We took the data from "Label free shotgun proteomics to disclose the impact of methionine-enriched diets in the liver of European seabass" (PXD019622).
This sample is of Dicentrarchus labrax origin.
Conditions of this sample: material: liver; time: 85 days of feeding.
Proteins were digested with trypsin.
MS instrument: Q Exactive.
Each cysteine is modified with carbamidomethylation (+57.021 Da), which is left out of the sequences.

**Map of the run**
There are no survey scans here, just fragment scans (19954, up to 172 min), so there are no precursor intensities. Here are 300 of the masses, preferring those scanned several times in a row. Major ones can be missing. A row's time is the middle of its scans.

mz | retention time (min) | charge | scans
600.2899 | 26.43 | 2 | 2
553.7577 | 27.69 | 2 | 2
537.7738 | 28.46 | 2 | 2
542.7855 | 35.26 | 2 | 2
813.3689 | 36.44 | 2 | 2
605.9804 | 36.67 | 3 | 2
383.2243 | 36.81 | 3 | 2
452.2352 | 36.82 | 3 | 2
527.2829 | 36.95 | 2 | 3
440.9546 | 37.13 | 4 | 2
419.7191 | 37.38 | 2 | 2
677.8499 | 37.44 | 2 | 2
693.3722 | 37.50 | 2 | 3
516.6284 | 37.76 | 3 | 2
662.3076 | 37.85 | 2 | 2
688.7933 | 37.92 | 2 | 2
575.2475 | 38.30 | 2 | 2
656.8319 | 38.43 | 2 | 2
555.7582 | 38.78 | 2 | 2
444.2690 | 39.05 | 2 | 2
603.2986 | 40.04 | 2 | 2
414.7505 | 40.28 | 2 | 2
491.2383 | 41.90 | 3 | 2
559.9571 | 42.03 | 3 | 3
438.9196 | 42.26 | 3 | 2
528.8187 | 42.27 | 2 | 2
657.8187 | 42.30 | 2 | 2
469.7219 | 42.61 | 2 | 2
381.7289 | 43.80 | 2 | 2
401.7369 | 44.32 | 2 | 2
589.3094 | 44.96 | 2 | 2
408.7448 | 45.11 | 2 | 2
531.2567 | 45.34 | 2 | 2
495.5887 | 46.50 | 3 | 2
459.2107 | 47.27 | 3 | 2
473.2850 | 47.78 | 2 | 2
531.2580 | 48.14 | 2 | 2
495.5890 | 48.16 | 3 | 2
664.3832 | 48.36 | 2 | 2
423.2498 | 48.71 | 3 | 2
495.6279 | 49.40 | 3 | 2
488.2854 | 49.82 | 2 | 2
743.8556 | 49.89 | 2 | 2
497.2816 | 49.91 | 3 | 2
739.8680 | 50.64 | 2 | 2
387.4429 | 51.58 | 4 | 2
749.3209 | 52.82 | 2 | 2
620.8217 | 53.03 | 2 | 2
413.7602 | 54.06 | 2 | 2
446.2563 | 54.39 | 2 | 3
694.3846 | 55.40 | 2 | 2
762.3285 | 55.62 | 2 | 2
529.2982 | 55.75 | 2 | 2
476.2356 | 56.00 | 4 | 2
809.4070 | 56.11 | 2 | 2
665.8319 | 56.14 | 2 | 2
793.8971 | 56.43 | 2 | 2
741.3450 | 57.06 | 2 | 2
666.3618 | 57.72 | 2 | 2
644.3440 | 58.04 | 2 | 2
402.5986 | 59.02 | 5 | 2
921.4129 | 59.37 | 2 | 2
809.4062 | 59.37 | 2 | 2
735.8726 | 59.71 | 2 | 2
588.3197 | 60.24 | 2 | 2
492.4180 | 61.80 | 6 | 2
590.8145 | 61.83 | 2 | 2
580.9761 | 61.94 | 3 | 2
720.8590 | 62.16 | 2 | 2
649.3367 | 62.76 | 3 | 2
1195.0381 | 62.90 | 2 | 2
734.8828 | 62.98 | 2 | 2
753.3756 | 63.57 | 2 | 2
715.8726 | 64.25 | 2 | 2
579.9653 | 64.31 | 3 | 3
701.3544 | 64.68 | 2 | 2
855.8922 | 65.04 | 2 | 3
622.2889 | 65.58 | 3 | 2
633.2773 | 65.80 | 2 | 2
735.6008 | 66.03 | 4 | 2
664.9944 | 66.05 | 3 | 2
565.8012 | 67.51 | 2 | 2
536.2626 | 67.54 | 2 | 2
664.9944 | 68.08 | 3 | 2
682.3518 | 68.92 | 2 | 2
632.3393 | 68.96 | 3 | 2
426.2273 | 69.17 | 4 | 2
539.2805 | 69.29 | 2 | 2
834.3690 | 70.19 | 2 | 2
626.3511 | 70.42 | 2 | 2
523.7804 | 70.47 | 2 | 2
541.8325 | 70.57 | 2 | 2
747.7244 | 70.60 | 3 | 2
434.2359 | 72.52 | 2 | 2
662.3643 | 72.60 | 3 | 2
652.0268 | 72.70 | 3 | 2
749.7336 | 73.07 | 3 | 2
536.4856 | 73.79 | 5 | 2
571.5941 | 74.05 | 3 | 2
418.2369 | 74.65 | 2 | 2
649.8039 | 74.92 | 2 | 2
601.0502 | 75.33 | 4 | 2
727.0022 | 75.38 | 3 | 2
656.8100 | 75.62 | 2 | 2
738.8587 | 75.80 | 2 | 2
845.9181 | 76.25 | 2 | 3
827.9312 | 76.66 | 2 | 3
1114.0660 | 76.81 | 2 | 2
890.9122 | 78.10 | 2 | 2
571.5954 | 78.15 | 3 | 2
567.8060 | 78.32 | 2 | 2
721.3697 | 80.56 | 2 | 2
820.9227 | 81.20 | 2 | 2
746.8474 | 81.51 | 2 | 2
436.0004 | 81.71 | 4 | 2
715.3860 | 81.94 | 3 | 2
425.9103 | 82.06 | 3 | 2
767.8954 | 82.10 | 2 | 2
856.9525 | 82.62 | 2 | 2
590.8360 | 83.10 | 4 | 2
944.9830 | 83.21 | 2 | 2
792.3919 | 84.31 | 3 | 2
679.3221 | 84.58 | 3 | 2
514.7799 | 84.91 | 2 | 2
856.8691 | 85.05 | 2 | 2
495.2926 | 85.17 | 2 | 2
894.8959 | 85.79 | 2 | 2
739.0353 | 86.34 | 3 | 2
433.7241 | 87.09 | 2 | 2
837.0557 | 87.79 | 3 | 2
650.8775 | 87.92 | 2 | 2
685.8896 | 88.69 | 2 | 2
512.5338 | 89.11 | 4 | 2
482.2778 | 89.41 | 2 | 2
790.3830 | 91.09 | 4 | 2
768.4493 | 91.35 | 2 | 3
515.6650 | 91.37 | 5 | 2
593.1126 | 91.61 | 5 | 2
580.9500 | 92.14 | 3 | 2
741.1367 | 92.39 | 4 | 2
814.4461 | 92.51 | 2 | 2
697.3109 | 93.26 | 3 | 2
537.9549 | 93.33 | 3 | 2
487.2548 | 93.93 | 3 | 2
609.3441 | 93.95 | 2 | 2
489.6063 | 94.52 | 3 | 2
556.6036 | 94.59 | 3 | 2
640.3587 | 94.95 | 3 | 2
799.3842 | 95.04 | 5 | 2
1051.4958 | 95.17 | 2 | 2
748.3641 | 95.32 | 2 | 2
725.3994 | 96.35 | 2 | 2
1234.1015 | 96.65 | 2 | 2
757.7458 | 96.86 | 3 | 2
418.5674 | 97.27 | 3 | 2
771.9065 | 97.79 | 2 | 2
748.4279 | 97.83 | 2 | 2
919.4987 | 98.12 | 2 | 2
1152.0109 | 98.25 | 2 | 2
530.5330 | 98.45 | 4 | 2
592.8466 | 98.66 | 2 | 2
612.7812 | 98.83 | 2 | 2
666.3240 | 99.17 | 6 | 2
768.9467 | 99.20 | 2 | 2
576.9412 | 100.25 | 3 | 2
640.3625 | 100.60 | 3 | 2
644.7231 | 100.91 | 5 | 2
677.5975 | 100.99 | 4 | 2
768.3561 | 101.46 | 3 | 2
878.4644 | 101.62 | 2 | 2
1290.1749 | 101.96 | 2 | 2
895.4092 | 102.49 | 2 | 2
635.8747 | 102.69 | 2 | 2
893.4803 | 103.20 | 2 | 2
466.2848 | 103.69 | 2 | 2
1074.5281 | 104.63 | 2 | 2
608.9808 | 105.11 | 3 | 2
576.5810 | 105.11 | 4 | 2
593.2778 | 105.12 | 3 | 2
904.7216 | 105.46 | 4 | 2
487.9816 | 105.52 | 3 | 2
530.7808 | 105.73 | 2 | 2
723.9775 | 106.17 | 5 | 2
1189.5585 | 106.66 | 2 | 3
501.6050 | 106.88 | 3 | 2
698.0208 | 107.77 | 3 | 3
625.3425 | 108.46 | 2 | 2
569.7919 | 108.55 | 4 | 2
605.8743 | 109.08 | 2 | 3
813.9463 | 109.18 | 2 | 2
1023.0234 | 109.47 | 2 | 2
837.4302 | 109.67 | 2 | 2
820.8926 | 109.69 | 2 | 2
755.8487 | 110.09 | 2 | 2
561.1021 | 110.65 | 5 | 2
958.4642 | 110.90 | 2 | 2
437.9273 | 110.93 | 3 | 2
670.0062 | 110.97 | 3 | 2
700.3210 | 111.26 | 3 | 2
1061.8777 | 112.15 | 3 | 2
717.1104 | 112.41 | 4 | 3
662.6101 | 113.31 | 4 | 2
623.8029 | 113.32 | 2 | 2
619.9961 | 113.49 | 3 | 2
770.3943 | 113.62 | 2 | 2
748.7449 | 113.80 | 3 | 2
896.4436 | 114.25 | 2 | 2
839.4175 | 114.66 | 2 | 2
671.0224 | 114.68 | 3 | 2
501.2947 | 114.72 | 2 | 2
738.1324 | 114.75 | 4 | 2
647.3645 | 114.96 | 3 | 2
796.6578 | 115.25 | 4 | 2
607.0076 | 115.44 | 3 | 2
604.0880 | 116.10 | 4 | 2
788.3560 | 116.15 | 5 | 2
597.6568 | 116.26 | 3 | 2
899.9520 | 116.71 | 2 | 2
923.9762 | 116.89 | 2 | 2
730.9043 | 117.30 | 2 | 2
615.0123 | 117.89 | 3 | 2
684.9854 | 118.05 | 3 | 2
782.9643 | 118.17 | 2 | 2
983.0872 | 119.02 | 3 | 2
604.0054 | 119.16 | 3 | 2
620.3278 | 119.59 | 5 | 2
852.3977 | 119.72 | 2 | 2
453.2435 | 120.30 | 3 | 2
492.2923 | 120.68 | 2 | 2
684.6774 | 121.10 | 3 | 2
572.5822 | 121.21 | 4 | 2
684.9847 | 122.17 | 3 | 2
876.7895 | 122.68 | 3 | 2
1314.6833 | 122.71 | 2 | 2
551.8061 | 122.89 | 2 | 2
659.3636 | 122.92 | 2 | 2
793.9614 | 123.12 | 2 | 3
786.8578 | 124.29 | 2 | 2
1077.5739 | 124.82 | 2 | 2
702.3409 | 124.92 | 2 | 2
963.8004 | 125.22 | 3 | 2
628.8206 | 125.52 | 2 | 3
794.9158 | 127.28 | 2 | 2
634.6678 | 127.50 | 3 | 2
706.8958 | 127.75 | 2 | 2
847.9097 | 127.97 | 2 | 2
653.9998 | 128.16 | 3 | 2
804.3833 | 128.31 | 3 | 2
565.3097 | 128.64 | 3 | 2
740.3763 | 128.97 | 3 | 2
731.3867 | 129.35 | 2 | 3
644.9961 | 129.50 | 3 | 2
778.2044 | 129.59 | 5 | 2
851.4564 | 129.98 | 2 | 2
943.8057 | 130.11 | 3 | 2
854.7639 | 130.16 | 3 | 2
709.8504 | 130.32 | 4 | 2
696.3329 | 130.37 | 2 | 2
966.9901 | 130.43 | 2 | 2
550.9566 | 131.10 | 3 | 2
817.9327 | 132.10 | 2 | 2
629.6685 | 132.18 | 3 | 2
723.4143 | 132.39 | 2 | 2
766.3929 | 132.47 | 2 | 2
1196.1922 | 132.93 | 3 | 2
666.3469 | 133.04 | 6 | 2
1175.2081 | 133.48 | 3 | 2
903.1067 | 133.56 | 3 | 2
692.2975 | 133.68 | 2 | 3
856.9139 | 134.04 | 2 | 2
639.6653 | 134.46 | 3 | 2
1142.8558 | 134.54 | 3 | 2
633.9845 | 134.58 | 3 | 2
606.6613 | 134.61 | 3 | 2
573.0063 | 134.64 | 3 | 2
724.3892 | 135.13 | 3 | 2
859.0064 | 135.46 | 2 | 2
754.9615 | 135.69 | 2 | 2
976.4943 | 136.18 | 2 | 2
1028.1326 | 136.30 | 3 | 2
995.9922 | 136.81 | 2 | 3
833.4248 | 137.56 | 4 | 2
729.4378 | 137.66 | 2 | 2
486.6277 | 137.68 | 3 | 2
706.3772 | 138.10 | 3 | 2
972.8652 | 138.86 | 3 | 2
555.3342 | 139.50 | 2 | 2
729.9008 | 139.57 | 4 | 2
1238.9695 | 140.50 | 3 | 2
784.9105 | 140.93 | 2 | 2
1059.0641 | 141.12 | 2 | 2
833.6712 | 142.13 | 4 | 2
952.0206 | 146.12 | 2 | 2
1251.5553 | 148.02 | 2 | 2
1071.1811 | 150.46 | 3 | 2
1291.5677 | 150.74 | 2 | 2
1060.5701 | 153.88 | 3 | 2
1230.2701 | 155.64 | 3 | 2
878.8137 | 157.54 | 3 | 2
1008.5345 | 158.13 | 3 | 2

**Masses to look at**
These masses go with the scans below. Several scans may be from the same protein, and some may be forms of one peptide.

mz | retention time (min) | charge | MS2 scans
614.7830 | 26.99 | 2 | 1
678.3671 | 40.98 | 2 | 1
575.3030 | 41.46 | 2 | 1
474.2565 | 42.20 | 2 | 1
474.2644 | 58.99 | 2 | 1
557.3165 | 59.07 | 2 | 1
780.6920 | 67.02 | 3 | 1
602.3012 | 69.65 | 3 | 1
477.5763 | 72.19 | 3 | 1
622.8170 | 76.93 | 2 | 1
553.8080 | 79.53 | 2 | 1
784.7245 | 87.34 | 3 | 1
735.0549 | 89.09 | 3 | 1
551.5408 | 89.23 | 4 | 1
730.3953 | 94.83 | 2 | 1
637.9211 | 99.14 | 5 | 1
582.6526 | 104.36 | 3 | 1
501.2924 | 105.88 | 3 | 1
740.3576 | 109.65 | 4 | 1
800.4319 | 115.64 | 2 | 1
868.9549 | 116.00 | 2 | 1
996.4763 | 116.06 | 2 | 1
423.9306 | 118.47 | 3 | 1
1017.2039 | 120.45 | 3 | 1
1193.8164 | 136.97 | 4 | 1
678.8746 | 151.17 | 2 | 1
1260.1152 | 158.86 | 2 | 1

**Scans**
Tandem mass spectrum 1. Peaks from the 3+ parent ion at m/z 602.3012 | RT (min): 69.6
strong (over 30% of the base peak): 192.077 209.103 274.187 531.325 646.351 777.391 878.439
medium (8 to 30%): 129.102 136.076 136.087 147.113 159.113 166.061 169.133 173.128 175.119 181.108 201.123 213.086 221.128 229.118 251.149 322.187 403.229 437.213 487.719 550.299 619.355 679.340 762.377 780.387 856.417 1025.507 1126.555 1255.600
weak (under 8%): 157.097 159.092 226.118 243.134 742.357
Assigned peaks: y1 +R 175.119, y2 +V 274.187, y3 +E 403.229, y4 +K 531.325, y5 +D 646.351, y6 +M 777.391, y7 +T 878.439, y8 +F 1025.507, y9 +T 1126.555, y10 +E 1255.600, y12(2+) +DI 742.357, b2 +AH 209.103, b3 +L 322.187, b4 +D 437.213, b5 +I 550.299, b6 +E 679.340, b7 +T 780.387, b7-18 762.377, a2 181.108, LD-28 internal 201.123, LD internal 229.118, IE internal 243.134, HL internal 251.149
Leading candidate: AHLDIETFTMDKEVR
Estimated probability: 99%
From: Argininosuccinate synthase (ASS, A0A162BRL2)

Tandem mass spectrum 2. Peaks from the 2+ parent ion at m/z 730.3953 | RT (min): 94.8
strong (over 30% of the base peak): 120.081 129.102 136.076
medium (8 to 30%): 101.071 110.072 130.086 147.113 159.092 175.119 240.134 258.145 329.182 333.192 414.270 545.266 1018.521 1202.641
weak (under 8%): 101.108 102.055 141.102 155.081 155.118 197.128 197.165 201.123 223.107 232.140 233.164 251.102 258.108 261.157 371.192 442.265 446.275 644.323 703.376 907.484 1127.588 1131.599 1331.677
Assigned peaks: y1 +K 147.113, y2 +W 333.192, y3 +L 446.275, y5 +EQ 703.376, y8 +SDL 1018.521, y9 +I 1131.599, y10 +A 1202.641, y11 +E 1331.677, b2 +KE 258.145, b3 +A 329.182, b4 +I 442.265, b6 +SD 644.323, b10 1127.588, y1-18 129.102, y1-17 130.086, b2-18 240.134, a1 101.108, a4 414.270, LEQ internal 371.192, imm. Q 101.071, imm. E 102.055, imm. W 159.092
Leading candidate: KEAISDLEQLWK
Estimated probability: 99%
From: Signal recognition particle subunit SRP72 (srp72, A0A8C4EPP8)

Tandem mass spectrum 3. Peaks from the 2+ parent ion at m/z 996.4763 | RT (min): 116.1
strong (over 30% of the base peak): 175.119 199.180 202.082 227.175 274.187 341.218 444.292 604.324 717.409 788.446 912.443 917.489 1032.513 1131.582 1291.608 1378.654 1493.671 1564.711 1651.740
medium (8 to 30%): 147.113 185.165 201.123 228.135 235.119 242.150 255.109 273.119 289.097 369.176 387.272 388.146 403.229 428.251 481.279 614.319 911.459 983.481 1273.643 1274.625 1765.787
Assigned peaks: y1 +R 175.119, y2 +V 274.187, y3 +L 387.272, y4 +G 444.292, y5 +C 604.324, y6 +L 717.409, y7 +A 788.446, y8 +E 917.489, y9 +D 1032.513, y10 +V 1131.582, y11 +C 1291.608, y12 +S 1378.654, y13 +D 1493.671, y14 +A 1564.711, y15 +S 1651.740, y16 +N 1765.787, b2 +LI 227.175, b3 +N 341.218, b4 +S 428.251, b6 +AD 614.319, b5-18 481.279, a2 199.180, NS internal 202.082, IN internal 228.135, NSA-18 internal 255.109, NSA internal 273.119, NSAD internal 388.146
Leading candidate: LINSADSCVDEALCGLVR
Estimated probability: 99%
From: Triokinase/FMN cyclase (tkfc, A0A8P4K830)

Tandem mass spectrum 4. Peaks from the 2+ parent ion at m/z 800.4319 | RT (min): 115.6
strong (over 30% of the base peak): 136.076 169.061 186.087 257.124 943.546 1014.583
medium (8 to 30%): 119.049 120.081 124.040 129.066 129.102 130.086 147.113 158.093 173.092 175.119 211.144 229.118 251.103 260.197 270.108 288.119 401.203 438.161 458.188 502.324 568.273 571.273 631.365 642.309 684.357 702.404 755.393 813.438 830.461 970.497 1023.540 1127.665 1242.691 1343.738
Assigned peaks: y1 +K 147.113, y2 +L 260.197, y4 +EI 502.324, y5 +E 631.365, y6 +A 702.404, y7 +Q 830.461, y8 +I 943.546, y9 +A 1014.583, y10 +I 1127.665, y11 +D 1242.691, y12 +T 1343.738, b2 +GQ 186.087, b3 +A 257.124, y1-18 129.102, y1-17 130.086, y7-17 813.438, b2-17 169.061, b6-18 568.273, a2 158.093, AT internal 173.092, DI internal 229.118, ATD-18 internal 270.108, ATD internal 288.119, ATDI internal 401.203, QAEE internal 458.188
Leading candidate: GQATDIAIQAEEILK
Estimated probability: 99%
From: ATP-dependent Clp protease proteolytic subunit (clpp, A0A8C4IQA2)

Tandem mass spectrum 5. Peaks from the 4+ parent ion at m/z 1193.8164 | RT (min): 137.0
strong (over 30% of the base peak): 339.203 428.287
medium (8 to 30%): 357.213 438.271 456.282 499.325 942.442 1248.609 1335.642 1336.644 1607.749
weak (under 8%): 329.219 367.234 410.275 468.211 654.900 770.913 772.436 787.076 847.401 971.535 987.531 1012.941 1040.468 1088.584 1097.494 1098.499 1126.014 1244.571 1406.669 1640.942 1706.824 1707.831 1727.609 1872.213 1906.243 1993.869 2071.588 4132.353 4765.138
Assigned peaks: none made
Leading candidate: no confident match

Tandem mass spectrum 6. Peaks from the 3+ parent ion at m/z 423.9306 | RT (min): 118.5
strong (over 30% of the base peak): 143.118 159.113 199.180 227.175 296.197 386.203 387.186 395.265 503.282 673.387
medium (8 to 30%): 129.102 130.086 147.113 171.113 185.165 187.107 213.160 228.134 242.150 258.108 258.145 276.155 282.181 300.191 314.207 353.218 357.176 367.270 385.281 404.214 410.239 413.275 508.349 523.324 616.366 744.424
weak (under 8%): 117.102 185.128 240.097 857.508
Assigned peaks: y1 +K 147.113, y2 +E 276.155, y3 +Q 404.214, y4 +V 503.282, y5 +L 616.366, y6 +G 673.387, y7 +A 744.424, y8 +L 857.508, b2 +LL 227.175, b3 +S 314.207, b4 +V 413.275, y1-18 129.102, y1-17 130.086, y2-18 258.145, y3-18 386.203, y3-17 387.186, b3-18 296.197, b4-18 395.265, b5-18 508.349, a2 199.180, a4 385.281, GL-28 internal 143.118, SV-28 internal 159.113, GL internal 171.113, LA internal 185.128, VL-28 internal 185.165, SV internal 187.107, VL internal 213.160, VQ internal 228.134, QE-18 internal 240.097, LAG internal 242.150, QE internal 258.108, LSV-18 internal 282.181, LSV internal 300.191, VQE internal 357.176
Leading candidate: LLSVLAGLVQEK
Estimated probability: 99%
From: Triokinase/FMN cyclase (tkfc, A0A8P4K830)

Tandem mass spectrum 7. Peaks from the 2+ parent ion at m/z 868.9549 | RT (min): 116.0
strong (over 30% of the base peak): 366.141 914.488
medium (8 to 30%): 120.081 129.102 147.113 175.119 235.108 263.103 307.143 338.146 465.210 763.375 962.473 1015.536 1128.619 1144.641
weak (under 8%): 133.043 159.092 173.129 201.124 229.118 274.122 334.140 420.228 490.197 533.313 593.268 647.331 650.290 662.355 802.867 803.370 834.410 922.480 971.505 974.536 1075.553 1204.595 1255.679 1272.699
Assigned peaks: y1 +K 147.113, y2 +C 307.143, y3 +L 420.228, y4 +I 533.313, y5 +E 662.355, y8 +AQL 974.536, y10 +GL 1144.641, y11 +Q 1272.699, b3 +(+42.01)-ADH 366.141, b4 +V 465.210, b5 +Q 593.268, b6 +G 650.290, b7 +L 763.375, b8 +A 834.410, b9 +Q 962.473, b10 +L 1075.553, b11 +E 1204.595, y1-18 129.102, y11-17 1255.679, a3 338.146, LC internal 274.122, imm. C(cam) 133.043
Leading candidate: (+42.01)-ADHVQGLAQLEILCK
Estimated probability: 99%
From: Exportin 7 (A0A8C4DX40)

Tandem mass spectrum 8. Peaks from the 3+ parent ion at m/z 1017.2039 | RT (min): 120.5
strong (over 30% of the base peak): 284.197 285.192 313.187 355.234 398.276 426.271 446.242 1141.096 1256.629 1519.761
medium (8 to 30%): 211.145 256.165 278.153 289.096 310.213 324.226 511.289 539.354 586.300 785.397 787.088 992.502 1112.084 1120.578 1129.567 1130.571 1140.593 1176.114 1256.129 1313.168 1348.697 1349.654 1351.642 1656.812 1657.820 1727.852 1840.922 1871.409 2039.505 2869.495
Assigned peaks: none made
Leading candidate: none found

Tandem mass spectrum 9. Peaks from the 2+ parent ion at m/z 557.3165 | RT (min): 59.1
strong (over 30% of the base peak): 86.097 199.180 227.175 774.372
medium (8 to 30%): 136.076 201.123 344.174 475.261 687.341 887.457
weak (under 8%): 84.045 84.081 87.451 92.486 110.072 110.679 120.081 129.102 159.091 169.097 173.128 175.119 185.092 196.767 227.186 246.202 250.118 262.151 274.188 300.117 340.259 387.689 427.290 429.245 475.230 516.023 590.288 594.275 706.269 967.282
Assigned peaks: y1 +R 175.119, y2 +S 262.151, y5 +GGV 475.261, y6 +D 590.288, y7 +P 687.341, y7(2+) 344.174, y8 +S 774.372, y8(2+) 387.689, y9 +I 887.457, b2 +LI 227.175, b3 +I 340.259, b4 +S 427.290, a2 199.180, IS-28 internal 173.128, SP internal 185.092, IS internal 201.123, SPD internal 300.117, imm. L/I 86.097
Leading candidate: LIISPDGGVSR
Estimated probability: 99%
From: Allantoate amidinohydrolase (allc, A0A8C4F4K5)

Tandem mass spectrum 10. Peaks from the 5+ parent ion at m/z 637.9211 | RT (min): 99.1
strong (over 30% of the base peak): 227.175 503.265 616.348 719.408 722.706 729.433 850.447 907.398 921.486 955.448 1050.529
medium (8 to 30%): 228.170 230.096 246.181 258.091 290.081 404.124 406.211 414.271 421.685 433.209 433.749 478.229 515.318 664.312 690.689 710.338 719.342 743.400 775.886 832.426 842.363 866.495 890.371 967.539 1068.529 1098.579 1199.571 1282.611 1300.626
Assigned peaks: y2 +VK 246.181, y3 +C 406.211, y4 +P 503.265, y5 +L 616.348, y6 +I 729.433, y7 +H 866.495, y7(2+) 433.749, y8 +T 967.539, y9 +M 1098.579, y18(3+) 722.706, b2 +VK 228.170, b5 +EFC 664.312, b7 +EN 907.398, b7-17 890.371, II internal 227.175, PC-28 internal 230.096, PC internal 258.091, CE internal 290.081, CEN internal 404.124
Leading candidate: VKEFCENLPEDSREQIIMTHILPCVK
Estimated probability: 90%
From: Protein phosphatase 2, regulatory subunit A, beta b (A0A8P4GND2)

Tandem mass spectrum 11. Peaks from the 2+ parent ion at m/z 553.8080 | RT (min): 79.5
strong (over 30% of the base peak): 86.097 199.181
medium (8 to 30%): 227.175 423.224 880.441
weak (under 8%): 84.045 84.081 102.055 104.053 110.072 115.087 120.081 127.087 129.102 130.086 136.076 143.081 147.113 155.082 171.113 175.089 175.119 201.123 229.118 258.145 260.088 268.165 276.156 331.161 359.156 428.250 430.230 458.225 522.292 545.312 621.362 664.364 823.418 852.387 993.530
Assigned peaks: y1 +K 147.113, y2 +E 276.156, y3 +F 423.224, y4 +V 522.292, y5 +V 621.362, y7 +SD 823.418, y8 +G 880.441, y9 +L 993.530, b2 +LL 227.175, y1-18 129.102, y1-17 130.086, y2-18 258.145, a2 199.181, LG internal 171.113, GSD internal 260.088, GSDV internal 359.156, imm. E-18 84.045, imm. K-17 84.081, imm. L/I 86.097, imm. E 102.055, imm. F 120.081
Leading candidate: LLGSDVVFEK
Estimated probability: 99%
From: Signal recognition particle subunit SRP72 (srp72, A0A8C4EPP8)

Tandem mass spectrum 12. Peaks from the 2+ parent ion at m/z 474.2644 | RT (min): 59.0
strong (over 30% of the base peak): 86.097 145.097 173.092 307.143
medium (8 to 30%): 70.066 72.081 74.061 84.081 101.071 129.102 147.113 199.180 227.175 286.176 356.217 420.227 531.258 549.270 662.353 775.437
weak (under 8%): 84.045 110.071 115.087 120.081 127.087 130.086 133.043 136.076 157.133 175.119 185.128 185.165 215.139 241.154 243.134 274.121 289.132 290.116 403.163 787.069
Assigned peaks: y1 +K 147.113, y2 +C 307.143, y3 +L 420.227, y4 +E 549.270, y5 +L 662.353, y6 +L 775.437, b2 +TA 173.092, b3 +L 286.176, y1-18 129.102, y1-17 130.086, y2-18 289.132, y2-17 290.116, y4-18 531.258, a1 74.061, a2 145.097, AL-28 internal 157.133, AL internal 185.128, LL-28 internal 199.180, LE-28 internal 215.139, LL internal 227.175, LE internal 243.134, LC internal 274.121, LLE internal 356.217, ELC internal 403.163, imm. E-18 84.045, imm. K-17 84.081, imm. L/I 86.097, imm. C(cam) 133.043
Leading candidate: TALLELCK
Estimated probability: 99%
From: Annexin (anxa1a, A0A8P4KE11)

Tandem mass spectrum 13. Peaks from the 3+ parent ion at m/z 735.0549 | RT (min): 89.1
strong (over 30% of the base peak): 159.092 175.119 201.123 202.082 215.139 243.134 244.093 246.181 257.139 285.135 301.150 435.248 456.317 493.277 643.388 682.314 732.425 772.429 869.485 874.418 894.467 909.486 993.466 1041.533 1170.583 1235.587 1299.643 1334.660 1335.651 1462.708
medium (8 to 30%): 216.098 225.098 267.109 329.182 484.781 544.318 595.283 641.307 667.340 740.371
Assigned peaks: y2 +VK 246.181, y4 +PL 456.317, y6 +FE 732.425, y7 +H 869.485, y7(2+) 435.248, y8(2+) +V 484.781, b2 +IS 201.123, b3 +Q 329.182, b5 +EH 595.283, b6 +S 682.314, b9 +PVD 993.466, b11 +LE 1235.587, b12 +V 1334.660, b15(2+) +HFE 874.418
Leading candidate: ISQEHSPVDLEVHFEPLVK
Estimated probability: 99%
From: Protein phosphatase 2, regulatory subunit A, beta b (A0A8P4GND2)
Likely interfering peptide: HFDGALVYFNEHEVGQAIR, charge 3, m/z 734.70; its peaks: y1 175.119, b2 285.135, y5 544.318, b6 641.307, y6 643.388, b7 740.371, y7 772.429, y8 909.486, y11 1299.643, y12 1462.708

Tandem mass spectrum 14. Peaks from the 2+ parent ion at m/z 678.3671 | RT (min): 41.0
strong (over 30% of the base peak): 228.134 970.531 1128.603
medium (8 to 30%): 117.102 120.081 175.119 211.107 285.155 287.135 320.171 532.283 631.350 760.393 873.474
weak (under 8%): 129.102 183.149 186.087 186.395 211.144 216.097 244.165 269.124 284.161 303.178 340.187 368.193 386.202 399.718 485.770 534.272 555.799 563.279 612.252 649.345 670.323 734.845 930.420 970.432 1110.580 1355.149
Assigned peaks: y1 +R 175.119, y2 +Q 303.178, y4 +TQ 532.283, y5 +V 631.350, y6 +E 760.393, y7 +L 873.474, y8 +P 970.531, y8(2+) 485.770, y10 +GT 1128.603, b2 +VQ 228.134, b3 +G 285.155, b4 +T 386.202, y10-18 1110.580, y10-18(2+) 555.799, b2-17 211.107, b4-18 368.193, PL-28 internal 183.149, QG internal 186.087, PL internal 211.144, QGT-18 internal 269.124, QGT internal 287.135, PLE internal 340.187
Leading candidate: VQGTPLEVTQQR
Estimated probability: 99%
From: NADH dehydrogenase [ubiquinone] 1 beta subcomplex subunit 3 (ndufb3, A0A8P4K905)

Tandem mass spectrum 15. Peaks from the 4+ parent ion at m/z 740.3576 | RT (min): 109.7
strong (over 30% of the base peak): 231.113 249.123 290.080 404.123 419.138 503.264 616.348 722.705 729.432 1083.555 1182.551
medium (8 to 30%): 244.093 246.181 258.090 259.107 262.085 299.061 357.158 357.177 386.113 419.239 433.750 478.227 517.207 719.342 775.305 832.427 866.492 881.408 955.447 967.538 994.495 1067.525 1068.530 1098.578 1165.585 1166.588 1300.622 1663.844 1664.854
Relative to scan 10, the neutral mass is about 227.17 Da lighter. The peaks in common include that scan's y4, y5, y6, y7, y7(2+), y8, y9 and y18(3+).
Assigned peaks: y2 +VK 246.181, y4 +PC 503.264, y5 +L 616.348, y6 +I 729.432, y7 +H 866.492, y7(2+) 433.750, y8 +T 967.538, y9 +M 1098.578, y18(2+) 1083.555, y18(3+) 722.705, b2-18 259.107, b3-18 419.138, b6-18 775.305, a2 249.123, EN internal 244.093, PC internal 258.090, CE-28 internal 262.085, CE internal 290.080, PCV internal 357.158, ENL internal 357.177, CEN-18 internal 386.113, CEN internal 404.123, CENL internal 517.207
Leading candidate: EFCENLPEDSREQIIMTHILPCVK
Estimated probability: 90%
From: Protein phosphatase 2, regulatory subunit A, beta b (A0A8P4GND2)

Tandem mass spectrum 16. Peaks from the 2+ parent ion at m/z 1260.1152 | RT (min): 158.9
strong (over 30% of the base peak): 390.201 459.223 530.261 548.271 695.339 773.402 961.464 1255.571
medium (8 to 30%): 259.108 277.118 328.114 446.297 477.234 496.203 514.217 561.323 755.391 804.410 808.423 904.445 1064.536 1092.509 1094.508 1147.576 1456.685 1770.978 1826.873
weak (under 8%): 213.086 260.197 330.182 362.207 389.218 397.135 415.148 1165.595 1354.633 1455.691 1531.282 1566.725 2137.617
Assigned peaks: y2 +LK 260.197, y4 +SV 446.297, y5 +D 561.323, y7 +PD 773.402, y8 +M 904.445, y9 +G 961.464, y10 +M 1092.509, y11 +Y 1255.571, y12 +V 1354.633, y13 +T 1455.691, b2 +(+42.01)-SF 277.118, b3 +I 390.201, b4 +S 477.234, b5 +A 548.271, b6 +F 695.339, b7 +L 808.423, b9 +QQ 1064.536, b10 +T 1165.595, y7-18 755.391, y14-17 1566.725, b2-18 259.108, b4-18 459.223, b5-18 530.261, b10-18 1147.576, a3 362.207, PD internal 213.086, PDD internal 328.114, FLQ internal 389.218, PDDS internal 415.148, PDDSV internal 514.217
Leading candidate: (+42.01)-SFISAFLQQTVYMGMPDDSVLK
Estimated probability: 99%
From: Annexin (anxa1a, A0A8P4KE11)

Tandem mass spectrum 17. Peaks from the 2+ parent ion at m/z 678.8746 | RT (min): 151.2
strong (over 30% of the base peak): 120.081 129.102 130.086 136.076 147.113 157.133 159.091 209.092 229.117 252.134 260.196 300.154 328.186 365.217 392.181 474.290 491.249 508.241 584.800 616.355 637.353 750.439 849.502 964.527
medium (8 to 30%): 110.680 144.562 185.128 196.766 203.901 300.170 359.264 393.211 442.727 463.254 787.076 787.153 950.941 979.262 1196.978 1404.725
Assigned peaks: y1 +K 147.113, y2 +I 260.196, y3 +V 359.264, y4 +D 474.290, y5 +Y 637.353, y6 +L 750.439, y7 +V 849.502, y8 +D 964.527, b2 +(-17.03)-QP 209.092, b4 +AL 393.211, b5 +D 508.241, y1-18 129.102, y1-17 130.086, a3 252.134, a4 365.217, AL-28 internal 157.133, AL internal 185.128, LD internal 229.117, ALD internal 300.154, LDV internal 328.186, LYD internal 392.181, DVLY internal 491.249, imm. Y 136.076
Leading candidate: (-17.03)-QPALDVLYDVIK
Estimated probability: 99%
From: Eukaryotic translation initiation factor 3 subunit A (EIF3A, A0A8C4EDK6)

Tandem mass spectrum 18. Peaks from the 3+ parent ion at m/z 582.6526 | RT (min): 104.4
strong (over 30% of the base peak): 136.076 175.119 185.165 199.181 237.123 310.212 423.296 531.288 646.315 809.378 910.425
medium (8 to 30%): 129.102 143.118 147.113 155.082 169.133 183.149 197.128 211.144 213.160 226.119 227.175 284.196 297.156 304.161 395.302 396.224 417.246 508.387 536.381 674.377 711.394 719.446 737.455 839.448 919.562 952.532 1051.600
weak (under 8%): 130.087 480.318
Assigned peaks: y1 +R 175.119, y2 +E 304.161, y3 +I 417.246, y4 +N 531.288, y5 +D 646.315, y6 +Y 809.378, y7 +T 910.425, b2 +IP 211.144, b3 +V 310.212, b4 +L 423.296, b5 +I 536.381, b8 +GSG 737.455, b8-18 719.446, b10-18 919.562, a2 183.149, a4 395.302, a5 508.387, PV-28 internal 169.133, VL-28 internal 185.165, PV internal 197.128, VL internal 213.160, PVLIG internal 480.318, imm. Y 136.076
Leading candidate: IPVLIGSGVTYDNIER
Estimated probability: 99%
From: Zgc:162297 (zgc:162297, A0A8P4G5M6)
Likely interfering peptide: LLGIPAQVLQQGLTHR, charge 3, m/z 582.01; its peaks: b2 227.175, b3 284.196, y6 711.394, y7 839.448, y8 952.532, y9 1051.600

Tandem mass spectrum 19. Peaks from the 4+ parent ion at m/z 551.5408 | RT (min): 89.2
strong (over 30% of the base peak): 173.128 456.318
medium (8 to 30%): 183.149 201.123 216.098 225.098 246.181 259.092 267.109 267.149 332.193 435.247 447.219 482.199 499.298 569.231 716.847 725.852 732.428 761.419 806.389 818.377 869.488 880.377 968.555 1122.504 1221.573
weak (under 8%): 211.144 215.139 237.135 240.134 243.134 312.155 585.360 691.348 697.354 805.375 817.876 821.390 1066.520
The same neutral mass as scan 13, at another charge and at about the same time. Shared peaks include that scan's b2, y2, y4, y6, y7 and y7(2+).
Assigned peaks: y2 +VK 246.181, y4 +PL 456.318, y5 +E 585.360, y6 +F 732.428, y7 +H 869.488, y7(2+) 435.247, y8 +V 968.555, y13(2+) 761.419, y18(3+) 697.354, b2 +IS 201.123, b3-17 312.155, a2 173.128, PL-28 internal 183.149, PL internal 211.144, LE-28 internal 215.139, SQ internal 216.098, HS internal 225.098, VH internal 237.135, LE internal 243.134, EH internal 267.109, SQEH internal 482.199
Leading candidate: ISQEHSPVDLEVHFEPLVK
Estimated probability: 99%
From: Protein phosphatase 2, regulatory subunit A, beta b (A0A8P4GND2)

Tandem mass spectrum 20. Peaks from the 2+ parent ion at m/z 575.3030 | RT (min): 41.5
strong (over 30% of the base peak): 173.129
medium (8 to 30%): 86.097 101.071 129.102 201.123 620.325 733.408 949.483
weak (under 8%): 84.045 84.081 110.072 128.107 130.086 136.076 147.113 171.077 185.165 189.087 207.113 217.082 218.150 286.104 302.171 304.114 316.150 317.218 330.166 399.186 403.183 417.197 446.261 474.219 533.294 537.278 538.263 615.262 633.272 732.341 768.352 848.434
Assigned peaks: y1 +K 147.113, y2 +A 218.150, y3 +V 317.218, y4 +E 446.261, y5 +S 533.294, y6 +S 620.325, y7 +I 733.408, y8 +D 848.434, y9 +T 949.483, b2 +TV 201.123, b3 +T 302.171, b4 +D 417.197, y1-18 129.102, y1-17 130.086, b4-18 399.186, a2 173.129, TD-28 internal 189.087, TD internal 217.082, SSE-18 internal 286.104, SSE internal 304.114, VTD internal 316.150, TDI internal 330.166, DISS internal 403.183, imm. E-18 84.045, imm. K-17 84.081, imm. L/I 86.097
Leading candidate: TVTDISSEVAK
Estimated probability: 99%
From: C-type lectin domain-containing protein (LOC127354689, A0A8C4ELJ4)

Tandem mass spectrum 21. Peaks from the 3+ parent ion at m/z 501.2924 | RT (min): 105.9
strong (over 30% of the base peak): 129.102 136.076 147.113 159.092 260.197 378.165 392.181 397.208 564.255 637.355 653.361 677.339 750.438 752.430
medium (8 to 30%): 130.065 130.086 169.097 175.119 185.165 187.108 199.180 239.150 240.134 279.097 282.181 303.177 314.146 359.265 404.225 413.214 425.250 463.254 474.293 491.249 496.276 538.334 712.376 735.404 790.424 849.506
Against scan 17, this peptide measures about 145.12 Da heavier. Shared peaks include that scan's y1, y2, y3, y4, y5, y6 and y7. Moved by the same mass: that scan's b4 to 538.334 (b5 here), b5 to 653.361 (b6 here).
Assigned peaks: y1 +K 147.113, y2 +I 260.197, y3 +V 359.265, y4 +D 474.293, y5 +Y 637.355, y6 +L 750.438, y7 +V 849.506, b4 425.250, b5 +L 538.334, b6 +D 653.361, b7 +V 752.430, y1-18 129.102, y1-17 130.086, b2-18 239.150, b2-17 240.134, b3-17(2+) 169.097, b7-17 735.404, YD internal 279.097, PAL internal 282.181, YDV internal 378.165, LYD internal 392.181, PALD internal 397.208, DVLY internal 491.249, PALDV internal 496.276, imm. Y 136.076
Leading candidate: KQPALDVLYDVIK
Estimated probability: 99%
From: Eukaryotic translation initiation factor 3 subunit A (EIF3A, A0A8C4EDK6)
Likely interfering peptide: VNQAIWLLCTGAR, charge 3, m/z 501.27; its peaks: y1 175.119, y3 303.177, y4 404.225, b4 413.214, y5 564.255, y6 677.339, b6 712.376, y7 790.424

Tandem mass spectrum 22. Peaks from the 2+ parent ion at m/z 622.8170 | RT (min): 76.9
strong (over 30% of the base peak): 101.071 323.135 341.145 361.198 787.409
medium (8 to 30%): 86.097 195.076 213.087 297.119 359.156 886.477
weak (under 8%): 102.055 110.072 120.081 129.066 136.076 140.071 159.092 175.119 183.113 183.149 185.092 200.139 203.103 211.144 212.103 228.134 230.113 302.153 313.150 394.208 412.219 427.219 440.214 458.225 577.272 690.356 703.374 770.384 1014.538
Assigned peaks: y1 +R 175.119, y2 +W 361.198, y4 +TD 577.272, y5 +L 690.356, y6 +P 787.409, y6(2+) 394.208, y7 +V 886.477, y8 +Q 1014.538, b3 +ETQ 359.156, b4 +V 458.225, y6-17 770.384, b2-18 213.087, b3-18 341.145, b4-18 440.214, a1 102.055, a2 203.103, PL-28 internal 183.149, QV-28 internal 200.139, PL internal 211.144, TQ-18 internal 212.103, QV internal 228.134, TQ internal 230.113, PLTD internal 427.219, imm. L/I 86.097, imm. Q 101.071, imm. W 159.092
Leading candidate: ETQVPLTDWR
Estimated probability: 99%
From: Multifunctional fusion protein (A0A8P4G655)

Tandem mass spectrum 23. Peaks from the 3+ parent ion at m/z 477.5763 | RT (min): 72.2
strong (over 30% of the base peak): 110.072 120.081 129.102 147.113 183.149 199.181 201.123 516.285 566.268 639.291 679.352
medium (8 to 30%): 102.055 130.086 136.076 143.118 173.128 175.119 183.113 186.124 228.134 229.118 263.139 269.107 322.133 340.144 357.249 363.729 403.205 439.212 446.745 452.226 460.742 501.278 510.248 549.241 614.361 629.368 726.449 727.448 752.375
Assigned peaks: y1 +R 175.119, y3 +NY 452.226, y4 +N 566.268, y5 +I 679.352, b2 +HM 269.107, b3 +A 340.144, b4 +V 439.212, b5 +A 510.248, b6 +E 639.291, b7 +L 752.375, y4-17 549.241, b3-18 322.133, imm. E 102.055, imm. H 110.072, imm. Y 136.076
Leading candidate: HMAVAELINNYR
Estimated probability: 99%
From: C-type lectin domain-containing protein (LOC127354689, A0A8C4ELJ4)

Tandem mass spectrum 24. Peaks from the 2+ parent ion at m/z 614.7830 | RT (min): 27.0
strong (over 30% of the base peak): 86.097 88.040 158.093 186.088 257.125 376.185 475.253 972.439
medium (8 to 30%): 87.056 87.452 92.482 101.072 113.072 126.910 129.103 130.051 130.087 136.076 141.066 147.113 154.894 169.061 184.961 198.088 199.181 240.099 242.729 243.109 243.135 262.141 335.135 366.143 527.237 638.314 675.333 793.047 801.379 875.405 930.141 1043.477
Assigned peaks: y1 +K 147.113, y2 +D 262.141, y3 +N 376.185, y4 +V 475.253, y5 +Y 638.314, y6 +Y 801.379, y8 +GN 972.439, y9 +A 1043.477, b2 +NA 186.088, b3 +A 257.125, y1-18 129.103, y1-17 130.087, b2-17 169.061, b3-17 240.099, a1 87.056, a2 158.093, AGN internal 243.109, GNY internal 335.135, imm. D 88.040, imm. Y 136.076
Leading candidate: NAAGNYYVNDK
Estimated probability: 99%
From: Multifunctional fusion protein (A0A8P4G655)

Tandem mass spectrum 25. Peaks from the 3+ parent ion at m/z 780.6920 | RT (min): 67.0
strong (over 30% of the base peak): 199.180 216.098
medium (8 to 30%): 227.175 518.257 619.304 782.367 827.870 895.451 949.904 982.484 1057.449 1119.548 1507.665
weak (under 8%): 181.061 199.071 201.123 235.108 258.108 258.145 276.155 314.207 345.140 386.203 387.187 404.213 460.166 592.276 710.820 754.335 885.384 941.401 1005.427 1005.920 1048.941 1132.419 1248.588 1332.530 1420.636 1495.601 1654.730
Assigned peaks: y2 +EK 276.155, y3 +Q 404.213, y4 +N 518.257, y5 +T 619.304, y6 +Y 782.367, y7 +L 895.451, y8 +S 982.484, y9 +H 1119.548, y10 +E 1248.588, y12 +GD 1420.636, y12(2+) 710.820, y13 +S 1507.665, y13(2+) 754.335, y14 +F 1654.730, y14(2+) 827.870, y15(2+) +D 885.384, y16(2+) +E 949.904, y18(2+) +SQ 1057.449, b2 +LI 227.175, b3 +S 314.207, y2-18 258.145, y3-18 386.203, y3-17 387.187, y17-17(2+) 1005.427, y18-17(2+) 1048.941, a2 199.180, IS internal 201.123, SQ internal 216.098, FS internal 235.108, QE internal 258.108, SQE internal 345.140, SQED internal 460.166
Leading candidate: LISQEDFSGDEHSLYTNQEK
Estimated probability: 99%
From: C-type lectin domain-containing protein (LOC127354689, A0A8C4ELJ4)

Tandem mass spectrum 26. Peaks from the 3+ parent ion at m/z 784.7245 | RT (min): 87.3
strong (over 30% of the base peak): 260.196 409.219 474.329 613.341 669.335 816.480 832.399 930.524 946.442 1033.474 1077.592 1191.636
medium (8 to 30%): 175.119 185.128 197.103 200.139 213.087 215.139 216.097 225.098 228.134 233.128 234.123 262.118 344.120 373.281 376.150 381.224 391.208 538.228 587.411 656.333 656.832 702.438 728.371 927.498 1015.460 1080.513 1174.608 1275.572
Assigned peaks: none made
Leading candidate: none found

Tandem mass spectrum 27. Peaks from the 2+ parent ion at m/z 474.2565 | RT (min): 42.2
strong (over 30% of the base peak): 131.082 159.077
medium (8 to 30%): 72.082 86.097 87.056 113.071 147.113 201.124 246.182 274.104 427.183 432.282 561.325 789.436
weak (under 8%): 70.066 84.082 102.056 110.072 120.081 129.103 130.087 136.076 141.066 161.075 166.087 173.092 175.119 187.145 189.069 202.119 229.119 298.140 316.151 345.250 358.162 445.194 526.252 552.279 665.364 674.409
Assigned peaks: y1 +K 147.113, y2 +V 246.182, y3 +V 345.250, y4 +S 432.282, y5 +E 561.325, y6 +I 674.409, y7 +D 789.436, b2 +SA 159.077, b3 +D 274.104, y1-18 129.103, y1-17 130.087, b2-18 141.066, a2 131.082, DI-28 internal 201.124, DI internal 229.119, ESV-18 internal 298.140, ESV internal 316.151, DIE internal 358.162, DIES internal 445.194, imm. V 72.082, imm. K-17 84.082, imm. L/I 86.097, imm. E 102.056
Leading candidate: SADIESVVK
Estimated probability: 99%
From: Multifunctional fusion protein (A0A8P4G655)

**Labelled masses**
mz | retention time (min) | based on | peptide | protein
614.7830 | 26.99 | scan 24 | NAAGNYYVNDK | Multifunctional fusion protein (A0A8P4G655)
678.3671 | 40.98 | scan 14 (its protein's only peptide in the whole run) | VQGTPLEVTQQR | ndufb3 (rests on one peptide)
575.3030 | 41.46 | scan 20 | TVTDISSEVAK | C-type lectin domain-containing protein (A0A8C4ELJ4)
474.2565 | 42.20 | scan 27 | SADIESVVK | Multifunctional fusion protein (A0A8P4G655)
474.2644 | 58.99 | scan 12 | TALLELCK | anxa1a
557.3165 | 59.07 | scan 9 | LIISPDGGVSR | allc
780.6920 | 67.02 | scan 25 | LISQEDFSGDEHSLYTNQEK | C-type lectin domain-containing protein (A0A8C4ELJ4)
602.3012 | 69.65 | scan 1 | AHLDIETFTMDKEVR | ASS
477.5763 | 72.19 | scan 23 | HMAVAELINNYR | C-type lectin domain-containing protein (A0A8C4ELJ4)
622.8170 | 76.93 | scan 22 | ETQVPLTDWR | Multifunctional fusion protein (A0A8P4G655)
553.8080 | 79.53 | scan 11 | LLGSDVVFEK | srp72
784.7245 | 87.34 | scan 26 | no label | -
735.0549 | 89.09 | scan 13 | ISQEHSPVDLEVHFEPLVK | Protein phosphatase 2, regulatory subunit A, beta b (A0A8P4GND2)
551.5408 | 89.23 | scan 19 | ISQEHSPVDLEVHFEPLVK | Protein phosphatase 2, regulatory subunit A, beta b (A0A8P4GND2)
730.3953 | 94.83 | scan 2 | KEAISDLEQLWK | srp72
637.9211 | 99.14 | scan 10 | VKEFCENLPEDSREQIIMTHILPCVK | Protein phosphatase 2, regulatory subunit A, beta b (A0A8P4GND2)
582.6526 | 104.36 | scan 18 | IPVLIGSGVTYDNIER | Zgc:162297 (A0A8P4G5M6)
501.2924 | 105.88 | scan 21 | KQPALDVLYDVIK | EIF3A
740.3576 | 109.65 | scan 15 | EFCENLPEDSREQIIMTHILPCVK | Protein phosphatase 2, regulatory subunit A, beta b (A0A8P4GND2)
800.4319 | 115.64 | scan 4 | GQATDIAIQAEEILK | clpp
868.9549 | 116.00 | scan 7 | (+42.01)-ADHVQGLAQLEILCK | Exportin 7 (A0A8C4DX40)
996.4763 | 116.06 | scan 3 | LINSADSCVDEALCGLVR | tkfc
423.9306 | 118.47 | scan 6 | LLSVLAGLVQEK | tkfc
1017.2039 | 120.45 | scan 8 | no label | -
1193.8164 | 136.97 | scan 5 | no label | -
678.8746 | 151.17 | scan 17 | (-17.03)-QPALDVLYDVIK | EIF3A
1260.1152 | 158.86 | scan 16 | (+42.01)-SFISAFLQQTVYMGMPDDSVLK | anxa1a

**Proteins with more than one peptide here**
- Scans 2 and 11: 2 peptides of Signal recognition particle subunit SRP72 (srp72, A0A8C4EPP8). These scans cover residues 76-85 and 465-476 of its 673 residues.
- Scans 3 and 6: 2 peptides of Triokinase/FMN cyclase (tkfc, A0A8P4K830). These scans cover residues 7-24 and 432-443 of its 580 residues.
- Scans 10, 13, 15 and 19: 3 peptides of Protein phosphatase 2, regulatory subunit A, beta b (A0A8P4GND2). These scans cover residues 171-189 and 362-387 of its 645 residues.
- Scans 12 and 16: 2 peptides of Annexin (anxa1a, A0A8P4KE11). These scans cover residues 2-23 and 170-177 of its 337 residues.
- Scans 17 and 21: 2 peptides of Eukaryotic translation initiation factor 3 subunit A (EIF3A, A0A8C4EDK6). These scans cover residues 24-36 of its 1242 residues.
- Scans 20, 23 and 25: 3 peptides of C-type lectin domain-containing protein (LOC127354689, A0A8C4ELJ4). These scans cover residues 46-65, 116-126 and 245-256 of its 341 residues.
- Scans 22, 24 and 27: 3 peptides of Multifunctional fusion protein (A0A8P4G655). These scans cover residues 437-445, 610-620 and 660-669 of its 674 residues.